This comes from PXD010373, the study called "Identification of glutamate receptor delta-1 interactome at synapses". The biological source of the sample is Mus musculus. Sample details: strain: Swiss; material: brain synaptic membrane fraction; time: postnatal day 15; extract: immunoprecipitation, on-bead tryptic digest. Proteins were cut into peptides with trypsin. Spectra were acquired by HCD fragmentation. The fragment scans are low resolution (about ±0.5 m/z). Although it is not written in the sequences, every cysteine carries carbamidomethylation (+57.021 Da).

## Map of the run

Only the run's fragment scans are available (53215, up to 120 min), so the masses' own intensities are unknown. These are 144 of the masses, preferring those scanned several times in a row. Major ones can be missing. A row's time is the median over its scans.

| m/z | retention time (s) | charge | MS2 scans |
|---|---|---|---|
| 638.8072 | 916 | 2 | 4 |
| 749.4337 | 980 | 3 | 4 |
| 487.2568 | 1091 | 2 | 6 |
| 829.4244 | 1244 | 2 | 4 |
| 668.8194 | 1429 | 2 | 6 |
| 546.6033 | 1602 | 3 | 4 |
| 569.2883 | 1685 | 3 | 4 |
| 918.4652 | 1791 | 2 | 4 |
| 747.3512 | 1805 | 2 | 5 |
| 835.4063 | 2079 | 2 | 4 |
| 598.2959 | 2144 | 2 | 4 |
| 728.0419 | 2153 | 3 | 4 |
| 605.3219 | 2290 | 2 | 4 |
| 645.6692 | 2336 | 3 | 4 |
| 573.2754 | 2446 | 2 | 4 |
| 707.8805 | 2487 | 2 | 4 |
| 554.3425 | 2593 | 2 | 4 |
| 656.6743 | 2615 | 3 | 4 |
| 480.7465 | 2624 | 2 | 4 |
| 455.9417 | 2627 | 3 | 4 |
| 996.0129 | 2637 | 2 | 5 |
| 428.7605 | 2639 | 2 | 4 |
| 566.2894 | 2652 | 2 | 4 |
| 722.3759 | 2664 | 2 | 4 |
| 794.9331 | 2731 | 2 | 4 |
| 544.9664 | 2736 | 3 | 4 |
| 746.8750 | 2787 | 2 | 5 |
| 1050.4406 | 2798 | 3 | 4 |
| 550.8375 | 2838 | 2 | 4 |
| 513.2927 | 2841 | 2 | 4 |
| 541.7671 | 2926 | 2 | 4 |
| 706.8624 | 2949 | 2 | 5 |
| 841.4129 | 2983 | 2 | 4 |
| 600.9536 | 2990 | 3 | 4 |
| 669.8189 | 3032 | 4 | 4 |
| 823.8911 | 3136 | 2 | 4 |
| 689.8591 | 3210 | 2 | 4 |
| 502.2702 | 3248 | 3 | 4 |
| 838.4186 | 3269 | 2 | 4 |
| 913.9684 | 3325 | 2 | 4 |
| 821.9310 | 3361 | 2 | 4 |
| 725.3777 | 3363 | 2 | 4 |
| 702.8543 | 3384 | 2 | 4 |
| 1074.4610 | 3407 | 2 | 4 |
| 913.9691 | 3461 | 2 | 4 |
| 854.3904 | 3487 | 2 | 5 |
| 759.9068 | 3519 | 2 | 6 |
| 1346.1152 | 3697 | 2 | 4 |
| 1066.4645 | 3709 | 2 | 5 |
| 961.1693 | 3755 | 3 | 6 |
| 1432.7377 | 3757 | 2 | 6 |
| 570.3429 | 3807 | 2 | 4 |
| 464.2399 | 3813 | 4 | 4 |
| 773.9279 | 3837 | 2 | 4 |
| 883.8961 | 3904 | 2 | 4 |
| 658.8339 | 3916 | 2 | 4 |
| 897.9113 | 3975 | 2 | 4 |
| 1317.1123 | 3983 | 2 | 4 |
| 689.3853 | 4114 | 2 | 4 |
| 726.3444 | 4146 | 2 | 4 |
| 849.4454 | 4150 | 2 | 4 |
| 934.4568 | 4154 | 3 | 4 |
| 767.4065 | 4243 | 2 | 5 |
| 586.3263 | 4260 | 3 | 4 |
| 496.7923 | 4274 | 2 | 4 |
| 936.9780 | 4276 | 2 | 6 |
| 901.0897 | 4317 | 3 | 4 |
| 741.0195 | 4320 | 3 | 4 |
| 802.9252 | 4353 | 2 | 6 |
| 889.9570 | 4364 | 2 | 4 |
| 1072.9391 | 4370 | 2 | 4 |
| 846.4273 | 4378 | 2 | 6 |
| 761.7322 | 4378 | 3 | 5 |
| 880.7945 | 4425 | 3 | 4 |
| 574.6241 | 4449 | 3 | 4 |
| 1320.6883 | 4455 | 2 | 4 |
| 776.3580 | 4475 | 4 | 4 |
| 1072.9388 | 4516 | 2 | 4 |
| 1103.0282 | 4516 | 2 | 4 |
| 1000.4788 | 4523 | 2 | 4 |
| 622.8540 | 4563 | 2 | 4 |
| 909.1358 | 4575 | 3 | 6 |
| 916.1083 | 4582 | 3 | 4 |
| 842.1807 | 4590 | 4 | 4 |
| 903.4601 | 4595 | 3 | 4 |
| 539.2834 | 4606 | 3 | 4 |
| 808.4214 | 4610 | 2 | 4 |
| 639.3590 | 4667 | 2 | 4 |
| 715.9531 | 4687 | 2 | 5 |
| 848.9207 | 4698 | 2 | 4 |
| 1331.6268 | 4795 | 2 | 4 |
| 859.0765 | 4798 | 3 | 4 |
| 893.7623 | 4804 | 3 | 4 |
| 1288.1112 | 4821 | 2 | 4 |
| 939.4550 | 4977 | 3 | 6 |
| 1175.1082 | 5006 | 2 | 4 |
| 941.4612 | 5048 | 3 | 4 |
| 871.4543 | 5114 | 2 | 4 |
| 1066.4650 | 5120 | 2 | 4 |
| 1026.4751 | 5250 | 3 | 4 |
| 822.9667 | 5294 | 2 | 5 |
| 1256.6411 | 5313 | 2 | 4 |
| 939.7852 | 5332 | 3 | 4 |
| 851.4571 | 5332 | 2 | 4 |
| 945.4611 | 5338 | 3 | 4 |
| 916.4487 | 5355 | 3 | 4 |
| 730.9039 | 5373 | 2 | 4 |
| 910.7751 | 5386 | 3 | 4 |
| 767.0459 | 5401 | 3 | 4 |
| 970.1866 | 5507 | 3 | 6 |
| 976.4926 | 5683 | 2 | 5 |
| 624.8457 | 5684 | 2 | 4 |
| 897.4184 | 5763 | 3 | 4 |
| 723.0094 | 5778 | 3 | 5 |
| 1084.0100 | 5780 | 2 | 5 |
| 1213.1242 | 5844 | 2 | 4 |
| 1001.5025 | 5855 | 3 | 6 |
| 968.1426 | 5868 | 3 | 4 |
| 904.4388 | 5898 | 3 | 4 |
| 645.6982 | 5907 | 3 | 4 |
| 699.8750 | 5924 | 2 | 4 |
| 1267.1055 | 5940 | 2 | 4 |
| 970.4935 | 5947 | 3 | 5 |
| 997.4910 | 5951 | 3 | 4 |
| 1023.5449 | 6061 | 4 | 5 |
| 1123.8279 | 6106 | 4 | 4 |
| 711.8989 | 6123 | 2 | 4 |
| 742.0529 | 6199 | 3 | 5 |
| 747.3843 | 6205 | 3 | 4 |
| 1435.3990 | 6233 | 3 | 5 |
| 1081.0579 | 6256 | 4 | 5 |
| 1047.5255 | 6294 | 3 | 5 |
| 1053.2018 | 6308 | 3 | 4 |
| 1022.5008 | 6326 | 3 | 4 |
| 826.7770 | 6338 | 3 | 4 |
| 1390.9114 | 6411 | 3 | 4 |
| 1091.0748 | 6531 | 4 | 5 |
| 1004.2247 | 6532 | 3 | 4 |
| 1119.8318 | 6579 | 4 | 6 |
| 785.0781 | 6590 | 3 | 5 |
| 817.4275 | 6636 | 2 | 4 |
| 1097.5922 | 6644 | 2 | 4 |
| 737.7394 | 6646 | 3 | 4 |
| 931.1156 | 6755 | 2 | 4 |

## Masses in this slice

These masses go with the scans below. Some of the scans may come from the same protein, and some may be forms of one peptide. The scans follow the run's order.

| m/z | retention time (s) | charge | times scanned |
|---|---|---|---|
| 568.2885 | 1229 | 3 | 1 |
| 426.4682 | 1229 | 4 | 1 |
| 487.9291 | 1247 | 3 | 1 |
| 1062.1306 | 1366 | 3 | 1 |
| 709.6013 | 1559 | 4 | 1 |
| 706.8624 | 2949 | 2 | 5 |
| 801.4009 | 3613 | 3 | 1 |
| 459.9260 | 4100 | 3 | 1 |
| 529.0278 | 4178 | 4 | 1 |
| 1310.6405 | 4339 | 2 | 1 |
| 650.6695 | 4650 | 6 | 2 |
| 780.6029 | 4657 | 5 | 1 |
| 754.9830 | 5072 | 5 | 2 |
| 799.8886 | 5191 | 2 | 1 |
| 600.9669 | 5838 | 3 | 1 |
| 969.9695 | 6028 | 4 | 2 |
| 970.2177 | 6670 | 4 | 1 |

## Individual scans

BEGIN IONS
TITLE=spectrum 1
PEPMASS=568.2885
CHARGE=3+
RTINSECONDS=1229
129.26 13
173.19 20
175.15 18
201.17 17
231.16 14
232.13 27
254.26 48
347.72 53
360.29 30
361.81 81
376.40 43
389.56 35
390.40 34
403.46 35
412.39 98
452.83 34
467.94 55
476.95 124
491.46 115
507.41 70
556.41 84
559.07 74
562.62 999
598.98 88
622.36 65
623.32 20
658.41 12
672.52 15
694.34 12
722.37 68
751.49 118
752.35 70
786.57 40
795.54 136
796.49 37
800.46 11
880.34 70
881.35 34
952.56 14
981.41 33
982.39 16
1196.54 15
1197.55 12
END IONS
Ion assignments:
m/z 175.15: y1 +R
m/z 232.13: y2 +G
m/z 360.29: y3 +K
m/z 507.41: y4 +F
m/z 254.26: y4²⁺
m/z 622.36: y5 +D
m/z 751.49: y6 +E
m/z 376.40: y6²⁺
m/z 880.34: y7 +E
m/z 981.41: y8 +T
m/z 795.54: y13²⁺
m/z 201.17: b2 +LS
m/z 722.37: b6
m/z 361.81: b6²⁺
m/z 412.39: b7²⁺ +T
m/z 952.56: b8 +E
m/z 476.95: b8²⁺
m/z 1196.54: b10 +ED
m/z 598.98: b10²⁺
m/z 786.57: y13-H2O²⁺
m/z 403.46: b7-H2O²⁺
m/z 467.94: b8-H2O²⁺
m/z 491.46: y8²⁺ or b12³⁺
m/z 562.62: parent-H2O³⁺
m/z 623.32: y5 iso1
m/z 752.35: y6 iso1
m/z 881.35: y7 iso1
m/z 982.39: y8 iso1
m/z 1197.55: b10 iso1
Best match: LSVREHTEEDFKGR
Confidence: firm
Next best: -

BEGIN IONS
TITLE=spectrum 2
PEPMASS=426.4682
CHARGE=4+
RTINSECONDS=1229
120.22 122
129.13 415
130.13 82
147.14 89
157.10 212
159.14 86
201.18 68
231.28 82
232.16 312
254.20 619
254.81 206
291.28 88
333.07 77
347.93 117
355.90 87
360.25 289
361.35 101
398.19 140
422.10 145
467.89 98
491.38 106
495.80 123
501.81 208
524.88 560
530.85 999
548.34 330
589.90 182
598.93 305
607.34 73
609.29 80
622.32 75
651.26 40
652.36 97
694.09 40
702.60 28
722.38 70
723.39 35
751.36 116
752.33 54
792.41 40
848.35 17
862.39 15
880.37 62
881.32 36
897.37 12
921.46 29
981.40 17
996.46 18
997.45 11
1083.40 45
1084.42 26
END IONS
Same neutral mass as scan 1, in a different charge state and at about the same time. Shared peaks include that scan's b10²⁺, y2, y3, y4²⁺, y5, y6, y7 and y8.
Ion assignments:
m/z 232.16: y2 +GR
m/z 360.25: y3 +K
m/z 254.20: y4²⁺ +F
m/z 622.32: y5 +D
m/z 751.36: y6 +E
m/z 880.37: y7 +E
m/z 981.40: y8 +T
m/z 702.60: y11²⁺ +REH
m/z 501.81: y12³⁺ +V
m/z 530.85: y13³⁺ +S
m/z 201.18: b2 +LS
m/z 722.38: b6
m/z 598.93: b10²⁺
m/z 157.10: y1-H2O
m/z 467.89: b8-H2O²⁺
m/z 589.90: b10-H2O²⁺
m/z 491.38: y8²⁺ or b12³⁺
m/z 422.10: parent-H2O⁴⁺
m/z 120.22: immonium F
m/z 361.35: y3 iso1
m/z 723.39: b6 iso1
m/z 752.33: y6 iso1
m/z 881.32: y7 iso1
Best match: LSVREHTEEDFKGR
Confidence: firm
Next best: -

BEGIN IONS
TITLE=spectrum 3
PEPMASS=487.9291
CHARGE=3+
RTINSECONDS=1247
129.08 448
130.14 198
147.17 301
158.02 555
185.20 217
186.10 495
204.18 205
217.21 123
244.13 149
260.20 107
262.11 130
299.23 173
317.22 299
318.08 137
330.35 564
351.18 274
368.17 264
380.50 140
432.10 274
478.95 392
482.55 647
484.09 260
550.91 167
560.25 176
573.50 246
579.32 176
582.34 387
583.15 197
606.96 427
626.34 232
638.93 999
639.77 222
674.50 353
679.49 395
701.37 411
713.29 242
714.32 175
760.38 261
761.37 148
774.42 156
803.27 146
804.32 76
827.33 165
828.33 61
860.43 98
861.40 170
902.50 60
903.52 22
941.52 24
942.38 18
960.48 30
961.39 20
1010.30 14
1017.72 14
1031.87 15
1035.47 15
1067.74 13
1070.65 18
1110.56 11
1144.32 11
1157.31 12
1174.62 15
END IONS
Ion assignments:
m/z 147.17: y1 +K
m/z 204.18: y2 +G
m/z 317.22: y3 +L
m/z 330.35: y6²⁺ +VKD
m/z 774.42: y7 +D
m/z 582.34: y10²⁺ +NM[Oxidation]K
m/z 638.93: y11²⁺ +I
m/z 674.50: y12²⁺ +A
m/z 186.10: b2 +NA
m/z 299.23: b3 +I
m/z 560.25: b5 +NM[Oxidation]
m/z 803.27: b7 +KD
m/z 129.08: y1-H2O
m/z 158.02: a2
m/z 573.50: b10²⁺ or y10-H2O²⁺
m/z 804.32: b7 iso1
Best match: NAINM[Oxidation]KDVKDLGK
Confidence: firm
Next best: -

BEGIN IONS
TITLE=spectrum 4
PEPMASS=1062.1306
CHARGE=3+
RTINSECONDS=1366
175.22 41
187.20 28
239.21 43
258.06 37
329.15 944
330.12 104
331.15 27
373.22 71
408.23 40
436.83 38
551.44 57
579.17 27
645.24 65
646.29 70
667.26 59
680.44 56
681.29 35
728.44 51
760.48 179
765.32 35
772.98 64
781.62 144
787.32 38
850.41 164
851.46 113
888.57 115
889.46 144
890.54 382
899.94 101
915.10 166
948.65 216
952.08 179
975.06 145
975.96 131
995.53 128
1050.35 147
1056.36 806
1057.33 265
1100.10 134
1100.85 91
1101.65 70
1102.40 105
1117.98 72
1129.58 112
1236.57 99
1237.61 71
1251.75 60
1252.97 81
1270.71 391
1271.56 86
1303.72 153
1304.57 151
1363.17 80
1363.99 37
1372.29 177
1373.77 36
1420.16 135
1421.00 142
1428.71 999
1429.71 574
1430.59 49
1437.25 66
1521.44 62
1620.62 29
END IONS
Ion assignments:
m/z 175.22: y1 +R
m/z 329.15: y3 +PG
m/z 645.24: y7
m/z 667.26: y13²⁺
m/z 975.06: y19²⁺
m/z 1252.97: y24²⁺
m/z 1303.72: y25²⁺ +T
m/z 1372.29: y26²⁺ +H
m/z 915.10: y26³⁺
m/z 995.53: y28³⁺ +LQ
m/z 579.17: b5
m/z 680.44: b6 +T
m/z 1050.35: b9 +QQN
m/z 1236.57: b11 +AD
m/z 1270.71: b23²⁺
m/z 1428.71: b27²⁺
m/z 760.48: y15²⁺ or y8
m/z 1056.36: parent-H2O³⁺
m/z 1237.61: b11 iso1
Best match: LSLQHTQQNADGQEDGESERNSDGSGDPGR
Confidence: good
Next best: -

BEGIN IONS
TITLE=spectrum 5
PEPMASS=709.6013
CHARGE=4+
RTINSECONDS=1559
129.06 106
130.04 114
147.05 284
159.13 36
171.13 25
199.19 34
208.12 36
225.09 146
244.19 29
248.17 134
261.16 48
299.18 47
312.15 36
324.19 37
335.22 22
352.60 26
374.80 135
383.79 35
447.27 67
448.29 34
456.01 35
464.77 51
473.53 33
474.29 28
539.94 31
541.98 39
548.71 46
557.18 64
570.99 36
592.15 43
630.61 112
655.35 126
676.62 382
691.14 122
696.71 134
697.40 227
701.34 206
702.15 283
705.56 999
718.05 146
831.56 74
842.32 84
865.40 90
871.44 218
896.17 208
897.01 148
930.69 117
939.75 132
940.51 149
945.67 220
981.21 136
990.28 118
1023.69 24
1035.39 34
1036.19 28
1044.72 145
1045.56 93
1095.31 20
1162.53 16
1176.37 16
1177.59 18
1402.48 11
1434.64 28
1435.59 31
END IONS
Ion assignments:
m/z 147.05: y1 +K
m/z 383.79: y6²⁺
m/z 1434.64: y12
m/z 718.05: y12²⁺
m/z 945.67: y16²⁺
m/z 630.61: y16³⁺
m/z 1044.72: y18²⁺ +PT
m/z 696.71: y18³⁺
m/z 842.32: y22³⁺
m/z 871.44: y23³⁺ +S
m/z 225.09: b2 +SH
m/z 312.15: b3 +S
m/z 324.19: b6²⁺ +PTH
m/z 374.80: b7²⁺ +T
m/z 701.34: b13²⁺
m/z 129.06: y1-H2O
m/z 130.04: y1-NH3
m/z 1435.59: y12 iso1
Best match: SHSPTHTPTPETKPPTEDELHQQIK
Confidence: good
Next best: -

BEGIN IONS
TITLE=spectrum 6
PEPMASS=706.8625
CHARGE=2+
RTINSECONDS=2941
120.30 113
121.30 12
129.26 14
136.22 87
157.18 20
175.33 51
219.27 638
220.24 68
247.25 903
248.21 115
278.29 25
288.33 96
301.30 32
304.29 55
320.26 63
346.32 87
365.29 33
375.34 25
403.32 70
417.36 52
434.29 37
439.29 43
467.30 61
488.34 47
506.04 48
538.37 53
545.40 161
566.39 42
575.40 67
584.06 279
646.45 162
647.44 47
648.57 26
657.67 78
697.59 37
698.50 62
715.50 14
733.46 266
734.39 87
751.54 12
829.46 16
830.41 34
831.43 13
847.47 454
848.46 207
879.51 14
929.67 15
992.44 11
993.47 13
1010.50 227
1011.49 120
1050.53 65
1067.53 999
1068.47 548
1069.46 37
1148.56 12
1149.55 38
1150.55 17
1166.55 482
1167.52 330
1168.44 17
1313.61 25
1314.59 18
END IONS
Ion assignments:
m/z 175.33: y1 +R
m/z 288.33: y2 +L
m/z 417.36: y3 +E
m/z 488.34: y4 +A
m/z 545.40: y5 +G
m/z 646.45: y6 +T
m/z 733.46: y7 +S
m/z 847.47: y8 +N
m/z 1010.50: y9 +Y
m/z 506.04: y9²⁺
m/z 1067.53: y10 +G
m/z 1166.55: y11 +V
m/z 584.06: y11²⁺
m/z 1313.61: y12 +F
m/z 247.25: b2 +VF
m/z 346.32: b3 +V
m/z 403.32: b4 +G
m/z 566.39: b5 +Y
m/z 157.18: y1-H2O
m/z 829.46: y8-H2O
m/z 830.41: y8-NH3
m/z 1050.53: y10-NH3
m/z 1149.55: y11-NH3
m/z 219.27: a2
m/z 375.34: a4
m/z 538.37: a5
m/z 120.30: immonium F
m/z 136.22: immonium Y
m/z 647.44: y6 iso1
m/z 734.39: y7 iso1
m/z 831.43: y8-NH3 iso1
m/z 848.46: y8 iso1
m/z 1011.49: y9 iso1
m/z 1068.47: y10 iso1
m/z 1150.55: y11-NH3 iso1
m/z 1167.52: y11 iso1
m/z 1314.59: y12 iso1
Best match: VFVGYNSTGAELR
Confidence: firm
Next best: -

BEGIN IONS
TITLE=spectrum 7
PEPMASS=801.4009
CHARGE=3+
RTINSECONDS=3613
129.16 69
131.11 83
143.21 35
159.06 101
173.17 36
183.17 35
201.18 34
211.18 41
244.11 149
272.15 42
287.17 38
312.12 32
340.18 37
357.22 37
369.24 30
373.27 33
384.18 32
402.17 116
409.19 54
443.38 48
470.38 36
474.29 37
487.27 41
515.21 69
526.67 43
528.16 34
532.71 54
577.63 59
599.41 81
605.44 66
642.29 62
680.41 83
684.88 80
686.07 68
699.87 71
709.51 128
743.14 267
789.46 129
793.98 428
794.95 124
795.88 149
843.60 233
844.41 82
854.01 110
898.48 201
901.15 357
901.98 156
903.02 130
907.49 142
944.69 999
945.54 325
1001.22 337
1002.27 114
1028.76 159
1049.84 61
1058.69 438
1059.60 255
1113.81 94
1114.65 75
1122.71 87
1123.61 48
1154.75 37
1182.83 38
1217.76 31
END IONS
Ion assignments:
m/z 1154.75: y10
m/z 642.29: y11²⁺ +E
m/z 699.87: y12²⁺ +D
m/z 793.98: y14²⁺ +ST
m/z 843.60: y15²⁺ +V
m/z 901.15: y16²⁺ +D
m/z 944.69: y17²⁺ +S
m/z 1001.22: y18²⁺ +L
m/z 1058.69: y19²⁺ +D
m/z 1122.71: y20²⁺ +Q
m/z 159.06: b2 +SA
m/z 402.17: b4 +QD
m/z 515.21: b5 +L
m/z 384.18: b4-H2O
m/z 131.11: a2
m/z 487.27: a5
Best match: SAQDLSDVSTDEVGIPLRNTER
Confidence: firm
Next best: -

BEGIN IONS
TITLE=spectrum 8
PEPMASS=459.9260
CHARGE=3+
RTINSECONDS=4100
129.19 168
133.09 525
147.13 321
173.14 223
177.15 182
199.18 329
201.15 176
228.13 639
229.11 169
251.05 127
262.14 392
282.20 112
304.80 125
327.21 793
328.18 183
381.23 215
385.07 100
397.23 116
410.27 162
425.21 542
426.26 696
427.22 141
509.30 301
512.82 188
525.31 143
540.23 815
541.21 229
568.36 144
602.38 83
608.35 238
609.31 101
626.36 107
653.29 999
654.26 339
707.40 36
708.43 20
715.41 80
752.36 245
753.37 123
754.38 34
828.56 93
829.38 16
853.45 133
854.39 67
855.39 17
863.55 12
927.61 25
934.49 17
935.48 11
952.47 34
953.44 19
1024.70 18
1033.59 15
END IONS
Ion assignments:
m/z 147.13: y1 +K
m/z 262.14: y2 +D
m/z 425.21: y3 +Y
m/z 540.23: y4 +D
m/z 653.29: y5 +L
m/z 752.36: y6 +V
m/z 853.45: y7 +T
m/z 952.47: y8 +V
m/z 228.13: b2 +VQ
m/z 327.21: b3 +V
m/z 426.26: b4 +V
m/z 525.31: b5 +V
m/z 626.36: b6 +T
m/z 129.19: y1-H2O
m/z 608.35: b6-H2O
m/z 304.80: b6-H2O²⁺
m/z 707.40: b7-H2O
m/z 541.21: y4 iso1
m/z 609.31: b6-H2O iso1
m/z 654.26: y5 iso1
m/z 753.37: y6 iso1
m/z 854.39: y7 iso1
Best match: VQVVVTVLDYDK
Confidence: firm
Next best: -

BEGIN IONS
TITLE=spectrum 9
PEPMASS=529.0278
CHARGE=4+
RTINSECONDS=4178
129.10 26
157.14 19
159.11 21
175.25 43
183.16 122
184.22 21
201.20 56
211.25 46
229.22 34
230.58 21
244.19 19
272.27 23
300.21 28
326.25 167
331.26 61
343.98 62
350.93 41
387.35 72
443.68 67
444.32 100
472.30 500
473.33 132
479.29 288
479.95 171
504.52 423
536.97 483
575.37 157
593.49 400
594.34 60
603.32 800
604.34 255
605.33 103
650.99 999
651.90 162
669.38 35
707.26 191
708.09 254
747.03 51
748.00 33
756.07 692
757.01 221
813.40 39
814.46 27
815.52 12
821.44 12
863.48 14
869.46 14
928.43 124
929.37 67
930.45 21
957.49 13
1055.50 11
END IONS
Ion assignments:
m/z 175.25: y1 +R
m/z 331.26: y2 +R
m/z 230.58: y3²⁺ +E
m/z 343.98: y5²⁺ +PE
m/z 387.35: y6²⁺ +S
m/z 443.68: y7²⁺ +L
m/z 957.49: y8 +A
m/z 479.29: y8²⁺
m/z 536.97: y9²⁺ +D
m/z 593.49: y10²⁺ +L
m/z 650.99: y11²⁺ +D
m/z 707.26: y12²⁺ +L
m/z 756.07: y13²⁺ +P
m/z 504.52: y13³⁺
m/z 201.20: b3²⁺ +RML
m/z 472.30: b4 +A
m/z 603.32: b5 +M
m/z 350.93: b6²⁺ +P
m/z 813.40: b7 +L
m/z 928.43: b8 +D
m/z 669.38: y5-NH3
m/z 747.03: y13-H2O²⁺
m/z 129.10: a1
m/z 575.37: a5
m/z 473.33: b4 iso1
m/z 604.34: b5 iso1
m/z 929.37: b8 iso1
Best match: RMLAMPLDLDALSPEERR
Confidence: firm
Next best: -

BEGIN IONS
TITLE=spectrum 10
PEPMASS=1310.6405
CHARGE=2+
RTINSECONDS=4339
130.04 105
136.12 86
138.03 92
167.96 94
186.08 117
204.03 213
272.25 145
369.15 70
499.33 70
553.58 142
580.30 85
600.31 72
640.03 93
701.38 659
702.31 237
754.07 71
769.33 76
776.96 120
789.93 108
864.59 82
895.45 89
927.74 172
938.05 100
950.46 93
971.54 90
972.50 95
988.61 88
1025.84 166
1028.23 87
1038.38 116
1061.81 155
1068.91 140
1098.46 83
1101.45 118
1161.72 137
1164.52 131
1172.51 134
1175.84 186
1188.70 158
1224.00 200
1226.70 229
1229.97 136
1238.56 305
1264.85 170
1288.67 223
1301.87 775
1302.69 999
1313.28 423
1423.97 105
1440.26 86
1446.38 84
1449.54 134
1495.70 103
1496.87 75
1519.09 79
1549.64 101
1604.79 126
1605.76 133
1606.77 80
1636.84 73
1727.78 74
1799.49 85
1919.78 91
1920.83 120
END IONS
Ion assignments:
m/z 272.25: y2 +PR
m/z 701.38: y6
m/z 1226.70: y10
m/z 1495.70: y12 +LR
m/z 927.74: y16²⁺
m/z 1028.23: y18²⁺ +NS
m/z 1238.56: b12
m/z 1919.78: b17
m/z 369.15: y3-NH3
m/z 1301.87: parent-H2O²⁺
m/z 136.12: immonium Y
m/z 702.31: y6 iso1
m/z 1496.87: y12 iso1
m/z 1920.83: b17 iso1
Best match: VFVGYNSTGAELRHWSDMLANPR
Confidence: good
Next best: -

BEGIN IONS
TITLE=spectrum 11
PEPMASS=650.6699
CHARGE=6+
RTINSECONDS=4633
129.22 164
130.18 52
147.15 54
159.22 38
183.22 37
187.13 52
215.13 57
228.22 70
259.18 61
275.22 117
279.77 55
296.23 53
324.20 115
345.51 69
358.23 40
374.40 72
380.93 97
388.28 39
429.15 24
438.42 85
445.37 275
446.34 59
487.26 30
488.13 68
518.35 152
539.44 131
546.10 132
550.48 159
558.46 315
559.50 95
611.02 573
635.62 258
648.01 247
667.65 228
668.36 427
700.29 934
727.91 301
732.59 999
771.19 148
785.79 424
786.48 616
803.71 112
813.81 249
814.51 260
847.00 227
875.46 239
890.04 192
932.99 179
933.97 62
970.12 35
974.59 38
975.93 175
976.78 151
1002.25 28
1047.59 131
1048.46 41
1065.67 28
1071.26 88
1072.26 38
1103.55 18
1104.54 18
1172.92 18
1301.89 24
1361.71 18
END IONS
Ion assignments:
m/z 147.15: y1 +K
m/z 275.22: y2 +K
m/z 374.40: y3 +V
m/z 445.37: y4 +A
m/z 558.46: y5 +L
m/z 279.77: y5²⁺
m/z 345.51: y6²⁺ +M
m/z 380.93: y7²⁺ +A
m/z 875.46: y8 +D
m/z 438.42: y8²⁺
m/z 974.59: y9 +V
m/z 1103.55: y10 +E
m/z 1361.71: y12 +EE
m/z 324.20: b2 +HW
m/z 771.19: b19³⁺
m/z 847.00: b21³⁺ +QV
m/z 890.04: b22³⁺ +E
m/z 932.99: b23³⁺ +E
m/z 975.93: b24³⁺ +E
m/z 1047.59: b26³⁺ +VD
m/z 1071.26: b27³⁺ +A
m/z 129.22: y1-H2O
m/z 296.23: a2
m/z 813.81: y21³⁺ or b20³⁺
m/z 648.01: parent-H2O⁶⁺
m/z 159.22: immonium W
m/z 446.34: y4 iso1
m/z 559.50: y5 iso1
Best match: HWSDMLANPRRPIAQWHTLQVEEEVDAMLAVKK
Confidence: good
Next best: -

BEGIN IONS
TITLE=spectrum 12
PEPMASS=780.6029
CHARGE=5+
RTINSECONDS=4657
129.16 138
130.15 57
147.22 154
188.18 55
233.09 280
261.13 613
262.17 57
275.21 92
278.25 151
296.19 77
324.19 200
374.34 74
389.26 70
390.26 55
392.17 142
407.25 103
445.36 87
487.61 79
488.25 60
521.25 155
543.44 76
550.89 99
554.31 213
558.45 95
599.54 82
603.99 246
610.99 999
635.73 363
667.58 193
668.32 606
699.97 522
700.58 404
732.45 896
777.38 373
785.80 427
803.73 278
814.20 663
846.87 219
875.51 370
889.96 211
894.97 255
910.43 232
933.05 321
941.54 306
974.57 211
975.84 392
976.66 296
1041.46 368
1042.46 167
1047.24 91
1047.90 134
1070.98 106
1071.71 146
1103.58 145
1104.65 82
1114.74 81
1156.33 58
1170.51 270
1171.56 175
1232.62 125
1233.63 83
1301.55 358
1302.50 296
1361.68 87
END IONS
The same neutral mass as scan 11, in a different charge state and at about the same time. Recurring here: scan 11's y2, y3, y4, y5, y8, y9, y10 and y12.
Ion assignments:
m/z 147.22: y1 +K
m/z 275.21: y2 +K
m/z 374.34: y3 +V
m/z 445.36: y4 +A
m/z 558.45: y5 +L
m/z 875.51: y8 +DAM
m/z 974.57: y9 +V
m/z 487.61: y9²⁺
m/z 1103.58: y10 +E
m/z 1232.62: y11 +E
m/z 1361.68: y12 +E
m/z 324.19: b2 +HW
m/z 699.97: b17³⁺
m/z 1156.33: b19²⁺ +TL
m/z 846.87: b21³⁺ +QV
m/z 889.96: b22³⁺ +E
m/z 933.05: b23³⁺ +E
m/z 975.84: b24³⁺ +E
m/z 1047.24: b26³⁺ +VD
m/z 1070.98: b27³⁺ +A
m/z 1114.74: b28³⁺ +M
m/z 129.16: y1-H2O
m/z 296.19: a2
m/z 777.38: parent-H2O⁵⁺
m/z 1104.65: y10 iso1
m/z 1233.63: y11 iso1
Best match: HWSDMLANPRRPIAQWHTLQVEEEVDAMLAVKK
Confidence: firm
Next best: -

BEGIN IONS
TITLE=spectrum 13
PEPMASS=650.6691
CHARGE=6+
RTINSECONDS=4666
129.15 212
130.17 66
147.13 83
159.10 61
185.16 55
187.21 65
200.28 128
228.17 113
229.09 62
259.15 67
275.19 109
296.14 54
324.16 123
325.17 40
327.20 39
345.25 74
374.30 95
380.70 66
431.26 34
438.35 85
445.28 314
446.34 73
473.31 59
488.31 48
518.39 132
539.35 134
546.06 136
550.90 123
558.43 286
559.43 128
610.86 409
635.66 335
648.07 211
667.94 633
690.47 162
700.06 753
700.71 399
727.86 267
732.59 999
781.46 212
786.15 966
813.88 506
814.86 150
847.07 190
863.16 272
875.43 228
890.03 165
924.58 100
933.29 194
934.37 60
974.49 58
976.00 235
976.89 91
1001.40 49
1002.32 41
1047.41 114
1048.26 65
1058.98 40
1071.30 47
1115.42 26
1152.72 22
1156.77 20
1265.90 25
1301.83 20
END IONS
The same precursor as scan 11. The peaks in common include scan 11's y3, y4, y5, y6²⁺, y7²⁺, y8, y8²⁺ and y9.
Ion assignments:
m/z 147.13: y1 +K
m/z 275.19: y2 +K
m/z 374.30: y3 +V
m/z 445.28: y4 +A
m/z 558.43: y5 +L
m/z 345.25: y6²⁺ +M
m/z 380.70: y7²⁺ +A
m/z 875.43: y8 +D
m/z 438.35: y8²⁺
m/z 974.49: y9 +V
m/z 324.16: b2 +HW
m/z 700.06: b17³⁺
m/z 847.07: b21³⁺
m/z 890.03: b22³⁺ +E
m/z 976.00: b24³⁺ +EE
m/z 1047.41: b26³⁺ +VD
m/z 129.15: y1-H2O
m/z 296.14: a2
m/z 813.88: b20³⁺ or y21³⁺
m/z 159.10: immonium W
m/z 446.34: y4 iso1
m/z 559.43: y5 iso1
Best match: HWSDMLANPRRPIAQWHTLQVEEEVDAMLAVKK
Confidence: good
Next best: -

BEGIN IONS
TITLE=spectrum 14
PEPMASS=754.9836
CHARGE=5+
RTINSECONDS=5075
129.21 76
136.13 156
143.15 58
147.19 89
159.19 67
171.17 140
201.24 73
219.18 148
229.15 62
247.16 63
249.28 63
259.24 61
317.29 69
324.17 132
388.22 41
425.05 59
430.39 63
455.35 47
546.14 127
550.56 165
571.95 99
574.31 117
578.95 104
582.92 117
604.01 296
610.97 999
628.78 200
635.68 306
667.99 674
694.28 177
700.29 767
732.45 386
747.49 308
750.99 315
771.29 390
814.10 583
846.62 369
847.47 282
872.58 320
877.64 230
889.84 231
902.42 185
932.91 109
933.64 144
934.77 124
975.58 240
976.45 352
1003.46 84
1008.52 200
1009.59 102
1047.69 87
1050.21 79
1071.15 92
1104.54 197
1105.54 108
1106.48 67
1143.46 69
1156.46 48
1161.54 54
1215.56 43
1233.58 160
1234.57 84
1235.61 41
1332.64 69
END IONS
Compared with scan 13, the neutral mass is about 128.09 Da lighter. Recurring here: that scan's b2, b22³⁺ and y1. Shifted by that mass, divided by the ion's charge: that scan's b24³⁺ to 932.91 (b23³⁺ here), y4 to 317.29 (y3 here), y5 to 430.39 (y4 here), y8 to 747.49 (y7 here), y9 to 846.62 (y8 here).
Ion assignments:
m/z 147.19: y1 +K
m/z 317.29: y3 +AV
m/z 430.39: y4 +L
m/z 747.49: y7 +DAM
m/z 846.62: y8 +V
m/z 975.58: y9 +E
m/z 1104.54: y10 +E
m/z 1233.58: y11 +E
m/z 1332.64: y12 +V
m/z 324.17: b2 +HW
m/z 1156.46: b19²⁺
m/z 814.10: b20³⁺ +Q
m/z 889.84: b22³⁺ +VE
m/z 932.91: b23³⁺ +E
m/z 1071.15: b27³⁺
m/z 129.21: y1-H2O
m/z 229.15: y2-NH3
m/z 1215.56: y11-H2O
m/z 1105.54: y10 iso1
m/z 1234.57: y11 iso1
Best match: HWSDMLANPRRPIAQWHTLQVEEEVDAMLAVK
Confidence: good
Next best: -

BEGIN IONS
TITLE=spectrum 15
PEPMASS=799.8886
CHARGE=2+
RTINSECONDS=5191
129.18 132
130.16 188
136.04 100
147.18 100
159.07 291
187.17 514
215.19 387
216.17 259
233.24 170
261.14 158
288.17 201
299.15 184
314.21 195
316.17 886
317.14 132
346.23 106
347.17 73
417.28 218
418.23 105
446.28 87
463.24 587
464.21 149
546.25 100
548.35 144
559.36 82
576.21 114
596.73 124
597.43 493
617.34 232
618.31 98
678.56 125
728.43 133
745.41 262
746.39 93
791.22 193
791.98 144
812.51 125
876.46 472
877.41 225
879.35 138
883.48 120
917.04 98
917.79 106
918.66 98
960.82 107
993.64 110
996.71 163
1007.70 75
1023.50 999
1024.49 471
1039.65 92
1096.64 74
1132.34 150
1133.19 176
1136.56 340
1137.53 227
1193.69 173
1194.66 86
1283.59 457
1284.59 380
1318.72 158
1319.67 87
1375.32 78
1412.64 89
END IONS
Ion assignments:
m/z 147.18: y1 +K
m/z 346.23: y3 +QA
m/z 417.28: y4 +A
m/z 546.25: y5 +E
m/z 617.34: y6 +A
m/z 745.41: y7 +Q
m/z 876.46: y8 +M
m/z 1023.50: y9 +F
m/z 1136.56: y10 +I
m/z 1283.59: y11 +F
m/z 1412.64: y12 +E
m/z 316.17: b2 +WE
m/z 463.24: b3 +F
m/z 576.21: b4 +I
m/z 129.18: y1-H2O
m/z 130.16: y1-NH3
m/z 299.15: b2-NH3
m/z 288.17: a2
m/z 548.35: a4
m/z 464.21: b3 iso1
m/z 618.31: y6 iso1
m/z 746.39: y7 iso1
m/z 877.41: y8 iso1
m/z 1024.49: y9 iso1
m/z 1137.53: y10 iso1
m/z 1284.59: y11 iso1
Best match: WEFIFMQAEAQAK
Confidence: firm
Next best: -

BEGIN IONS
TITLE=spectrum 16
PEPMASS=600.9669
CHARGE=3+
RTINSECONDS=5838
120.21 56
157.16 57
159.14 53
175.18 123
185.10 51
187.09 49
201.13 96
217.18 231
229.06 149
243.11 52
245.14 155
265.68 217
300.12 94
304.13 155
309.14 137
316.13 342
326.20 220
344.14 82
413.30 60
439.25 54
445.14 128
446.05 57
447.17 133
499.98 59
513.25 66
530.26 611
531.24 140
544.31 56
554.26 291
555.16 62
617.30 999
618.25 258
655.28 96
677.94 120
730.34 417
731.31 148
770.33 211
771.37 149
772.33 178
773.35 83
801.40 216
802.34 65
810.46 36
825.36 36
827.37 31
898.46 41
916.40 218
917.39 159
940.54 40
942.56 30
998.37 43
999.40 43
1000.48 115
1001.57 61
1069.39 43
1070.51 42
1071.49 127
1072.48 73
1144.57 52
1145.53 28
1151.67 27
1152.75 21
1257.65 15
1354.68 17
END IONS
Ion assignments:
m/z 175.18: y1 +R
m/z 304.13: y2 +E
m/z 530.26: y4 +PE
m/z 265.68: y4²⁺
m/z 617.30: y5 +S
m/z 309.14: y5²⁺
m/z 730.34: y6 +L
m/z 801.40: y7 +A
m/z 916.40: y8 +D
m/z 1144.57: y10 +DL
m/z 1257.65: y11 +L
m/z 1354.68: y12 +P
m/z 677.94: y12²⁺
m/z 245.14: b2 +ML
m/z 316.13: b3 +A
m/z 447.17: b4 +M
m/z 544.31: b5 +P
m/z 772.33: b7 +LD
m/z 1000.48: b9 +LD
m/z 1071.49: b10 +A
m/z 157.16: y1-H2O
m/z 513.25: y4-NH3
m/z 898.46: y8-H2O
m/z 217.18: y3²⁺ or a2
m/z 770.33: y14-NH3²⁺ or y14-H2O²⁺
m/z 531.24: y4 iso1
m/z 618.25: y5 iso1
m/z 731.31: y6 iso1
m/z 773.35: b7 iso1
m/z 802.34: y7 iso1
m/z 917.39: y8 iso1
m/z 1001.57: b9 iso1
m/z 1072.48: b10 iso1
m/z 1145.53: y10 iso1
Best match: MLAMPLDLDALSPEER
Confidence: firm
Next best: -

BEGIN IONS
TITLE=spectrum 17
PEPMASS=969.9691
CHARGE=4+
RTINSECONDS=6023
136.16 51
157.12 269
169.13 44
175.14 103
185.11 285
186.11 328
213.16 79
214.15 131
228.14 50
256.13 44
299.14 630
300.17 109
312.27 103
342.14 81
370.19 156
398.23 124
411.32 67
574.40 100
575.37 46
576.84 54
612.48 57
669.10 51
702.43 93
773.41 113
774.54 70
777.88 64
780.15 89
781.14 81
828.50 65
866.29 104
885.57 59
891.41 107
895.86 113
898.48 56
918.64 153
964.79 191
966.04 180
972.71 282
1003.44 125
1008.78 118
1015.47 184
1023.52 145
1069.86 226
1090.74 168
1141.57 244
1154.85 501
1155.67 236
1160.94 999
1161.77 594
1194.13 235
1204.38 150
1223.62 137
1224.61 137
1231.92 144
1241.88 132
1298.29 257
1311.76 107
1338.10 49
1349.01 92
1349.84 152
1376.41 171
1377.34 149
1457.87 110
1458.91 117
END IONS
Ion assignments:
m/z 175.14: y1 +R
m/z 312.27: y2 +H
m/z 411.32: y3 +V
m/z 574.40: y4 +Y
m/z 702.43: y5 +Q
m/z 773.41: y6 +A
m/z 1023.52: y8 +SY
m/z 576.84: y9²⁺ +E
m/z 1223.62: y10 +A
m/z 612.48: y10²⁺
m/z 777.88: y13²⁺ +MSL
m/z 1003.44: y17²⁺
m/z 1241.88: y21²⁺
m/z 1298.29: y22²⁺ +L
m/z 1376.41: y24²⁺ +GV
m/z 1457.87: y25²⁺ +Y
m/z 1015.47: y26³⁺ +E
m/z 1069.86: y27³⁺ +Y
m/z 1141.57: y29³⁺ +TD
m/z 1160.94: y30³⁺ +G
m/z 1231.92: y32³⁺ +NV
m/z 185.11: b2 +AI
m/z 299.14: b3 +N
m/z 398.23: b4 +V
m/z 228.14: b5²⁺ +G
m/z 1154.85: y30-H2O³⁺
m/z 370.19: a4
m/z 157.12: a2 or y1-H2O
m/z 136.16: immonium Y
m/z 575.37: y4 iso1
m/z 774.54: y6 iso1
Best match: AINVGTDYEYGVLNIHLTAYDMSLAESYAQYVHR
Confidence: firm
Next best: -

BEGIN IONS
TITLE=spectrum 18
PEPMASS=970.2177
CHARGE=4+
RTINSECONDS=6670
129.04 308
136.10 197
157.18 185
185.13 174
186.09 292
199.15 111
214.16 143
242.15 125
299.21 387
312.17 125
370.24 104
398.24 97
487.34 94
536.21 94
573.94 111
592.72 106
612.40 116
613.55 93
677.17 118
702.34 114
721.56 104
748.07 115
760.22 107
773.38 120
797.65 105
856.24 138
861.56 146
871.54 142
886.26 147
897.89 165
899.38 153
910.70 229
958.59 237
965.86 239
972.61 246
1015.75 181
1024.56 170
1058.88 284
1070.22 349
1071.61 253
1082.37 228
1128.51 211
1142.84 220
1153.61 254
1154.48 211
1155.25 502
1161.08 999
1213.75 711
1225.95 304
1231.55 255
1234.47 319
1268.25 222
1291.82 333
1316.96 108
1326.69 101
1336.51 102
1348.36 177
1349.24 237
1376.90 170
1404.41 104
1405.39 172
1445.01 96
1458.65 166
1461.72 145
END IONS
Ion assignments:
m/z 312.17: y2 +HR
m/z 702.34: y5 +QYV
m/z 773.38: y6 +A
m/z 612.40: y10²⁺
m/z 1336.51: y11 +L
m/z 1128.51: y19²⁺
m/z 1348.36: y23²⁺
m/z 899.38: y23³⁺
m/z 1376.90: y24²⁺ +G
m/z 1458.65: y25²⁺ +Y
m/z 972.61: y25³⁺
m/z 1015.75: y26³⁺ +E
m/z 1070.22: y27³⁺ +Y
m/z 1161.08: y30³⁺ +GTD
m/z 185.13: b2 +AI
m/z 299.21: b3 +N
m/z 398.24: b4 +V
m/z 1153.61: b21-H2O²⁺
m/z 370.24: a4
m/z 157.18: a2 or y1-H2O
m/z 965.86: parent-H2O⁴⁺
m/z 136.10: immonium Y
Best match: AINVGTDYEYGVLN[Deamidated]IHLTAYDMSLAESYAQYVHR
Confidence: speculative
Next best: AINVGTDYEYGVLNIHLTAYDMSLAESYAQYVHR with an M+1 precursor, speculative

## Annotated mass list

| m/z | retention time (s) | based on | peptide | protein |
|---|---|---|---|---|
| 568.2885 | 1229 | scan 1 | LSVREHTEEDFKGR | Mrpl48 |
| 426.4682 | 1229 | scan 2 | LSVREHTEEDFKGR | Mrpl48 |
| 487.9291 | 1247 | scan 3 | NAINM[Oxidation]KDVKDLGK | Syt1 |
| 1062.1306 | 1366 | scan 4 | LSLQHTQQNADGQEDGESERNSDGSGDPGR | Nos1ap |
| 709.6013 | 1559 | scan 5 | SHSPTHTPTPETKPPTEDELHQQIK | Rgs7 |
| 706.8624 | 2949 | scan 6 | VFVGYNSTGAELR | Syt1 |
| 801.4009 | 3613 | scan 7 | SAQDLSDVSTDEVGIPLRNTER | Sorbs1 |
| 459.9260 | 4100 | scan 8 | VQVVVTVLDYDK | Syt1 (or a close relative) |
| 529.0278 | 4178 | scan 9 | RMLAMPLDLDALSPEERR | Mrpl55 |
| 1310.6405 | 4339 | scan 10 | VFVGYNSTGAELRHWSDMLANPR | Syt1 |
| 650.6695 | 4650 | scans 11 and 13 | HWSDMLANPRRPIAQWHTLQVEEEVDAMLAVKK | Syt1 |
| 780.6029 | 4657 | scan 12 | HWSDMLANPRRPIAQWHTLQVEEEVDAMLAVKK | Syt1 |
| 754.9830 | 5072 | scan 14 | HWSDMLANPRRPIAQWHTLQVEEEVDAMLAVK | Syt1 |
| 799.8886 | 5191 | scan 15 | WEFIFMQAEAQAK | Rgs7 |
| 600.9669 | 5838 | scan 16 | MLAMPLDLDALSPEER | Mrpl55 |
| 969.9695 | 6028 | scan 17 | AINVGTDYEYGVLNIHLTAYDMSLAESYAQYVHR | Mrpl48 |
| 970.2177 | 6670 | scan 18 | AINVGTDYEYGVLN[Deamidated]IHLTAYDMSLAESYAQYVHR (only a guess) | Mrpl48, if the peptide is right |

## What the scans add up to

- Scans 1, 2 and 17: 2 peptides of Large ribosomal subunit protein mL48 (Mrpl48, Q8JZS9). These scans cover residues 78-111 and 183-196 of its 211 residues. Scan 18 may belong here too.
- Scans 3, 6, 8, 10, 11, 12, 13 and 14: 6 peptides of Synaptotagmin-1 (Syt1, P46096). These scans cover residues 99-111, 355-366 and 376-421 of its 421 residues. 1 of the peptides could also come from a close relative.
- Scans 5 and 15: 2 peptides of Regulator of G-protein signaling 7 (Rgs7, O54829). These scans cover residues 164-176 and 239-263 of its 469 residues.
- Scans 9 and 16: 2 peptides of Large ribosomal subunit protein mL55 (Mrpl55, Q9CZ83). These scans cover residues 72-89 of its 127 residues.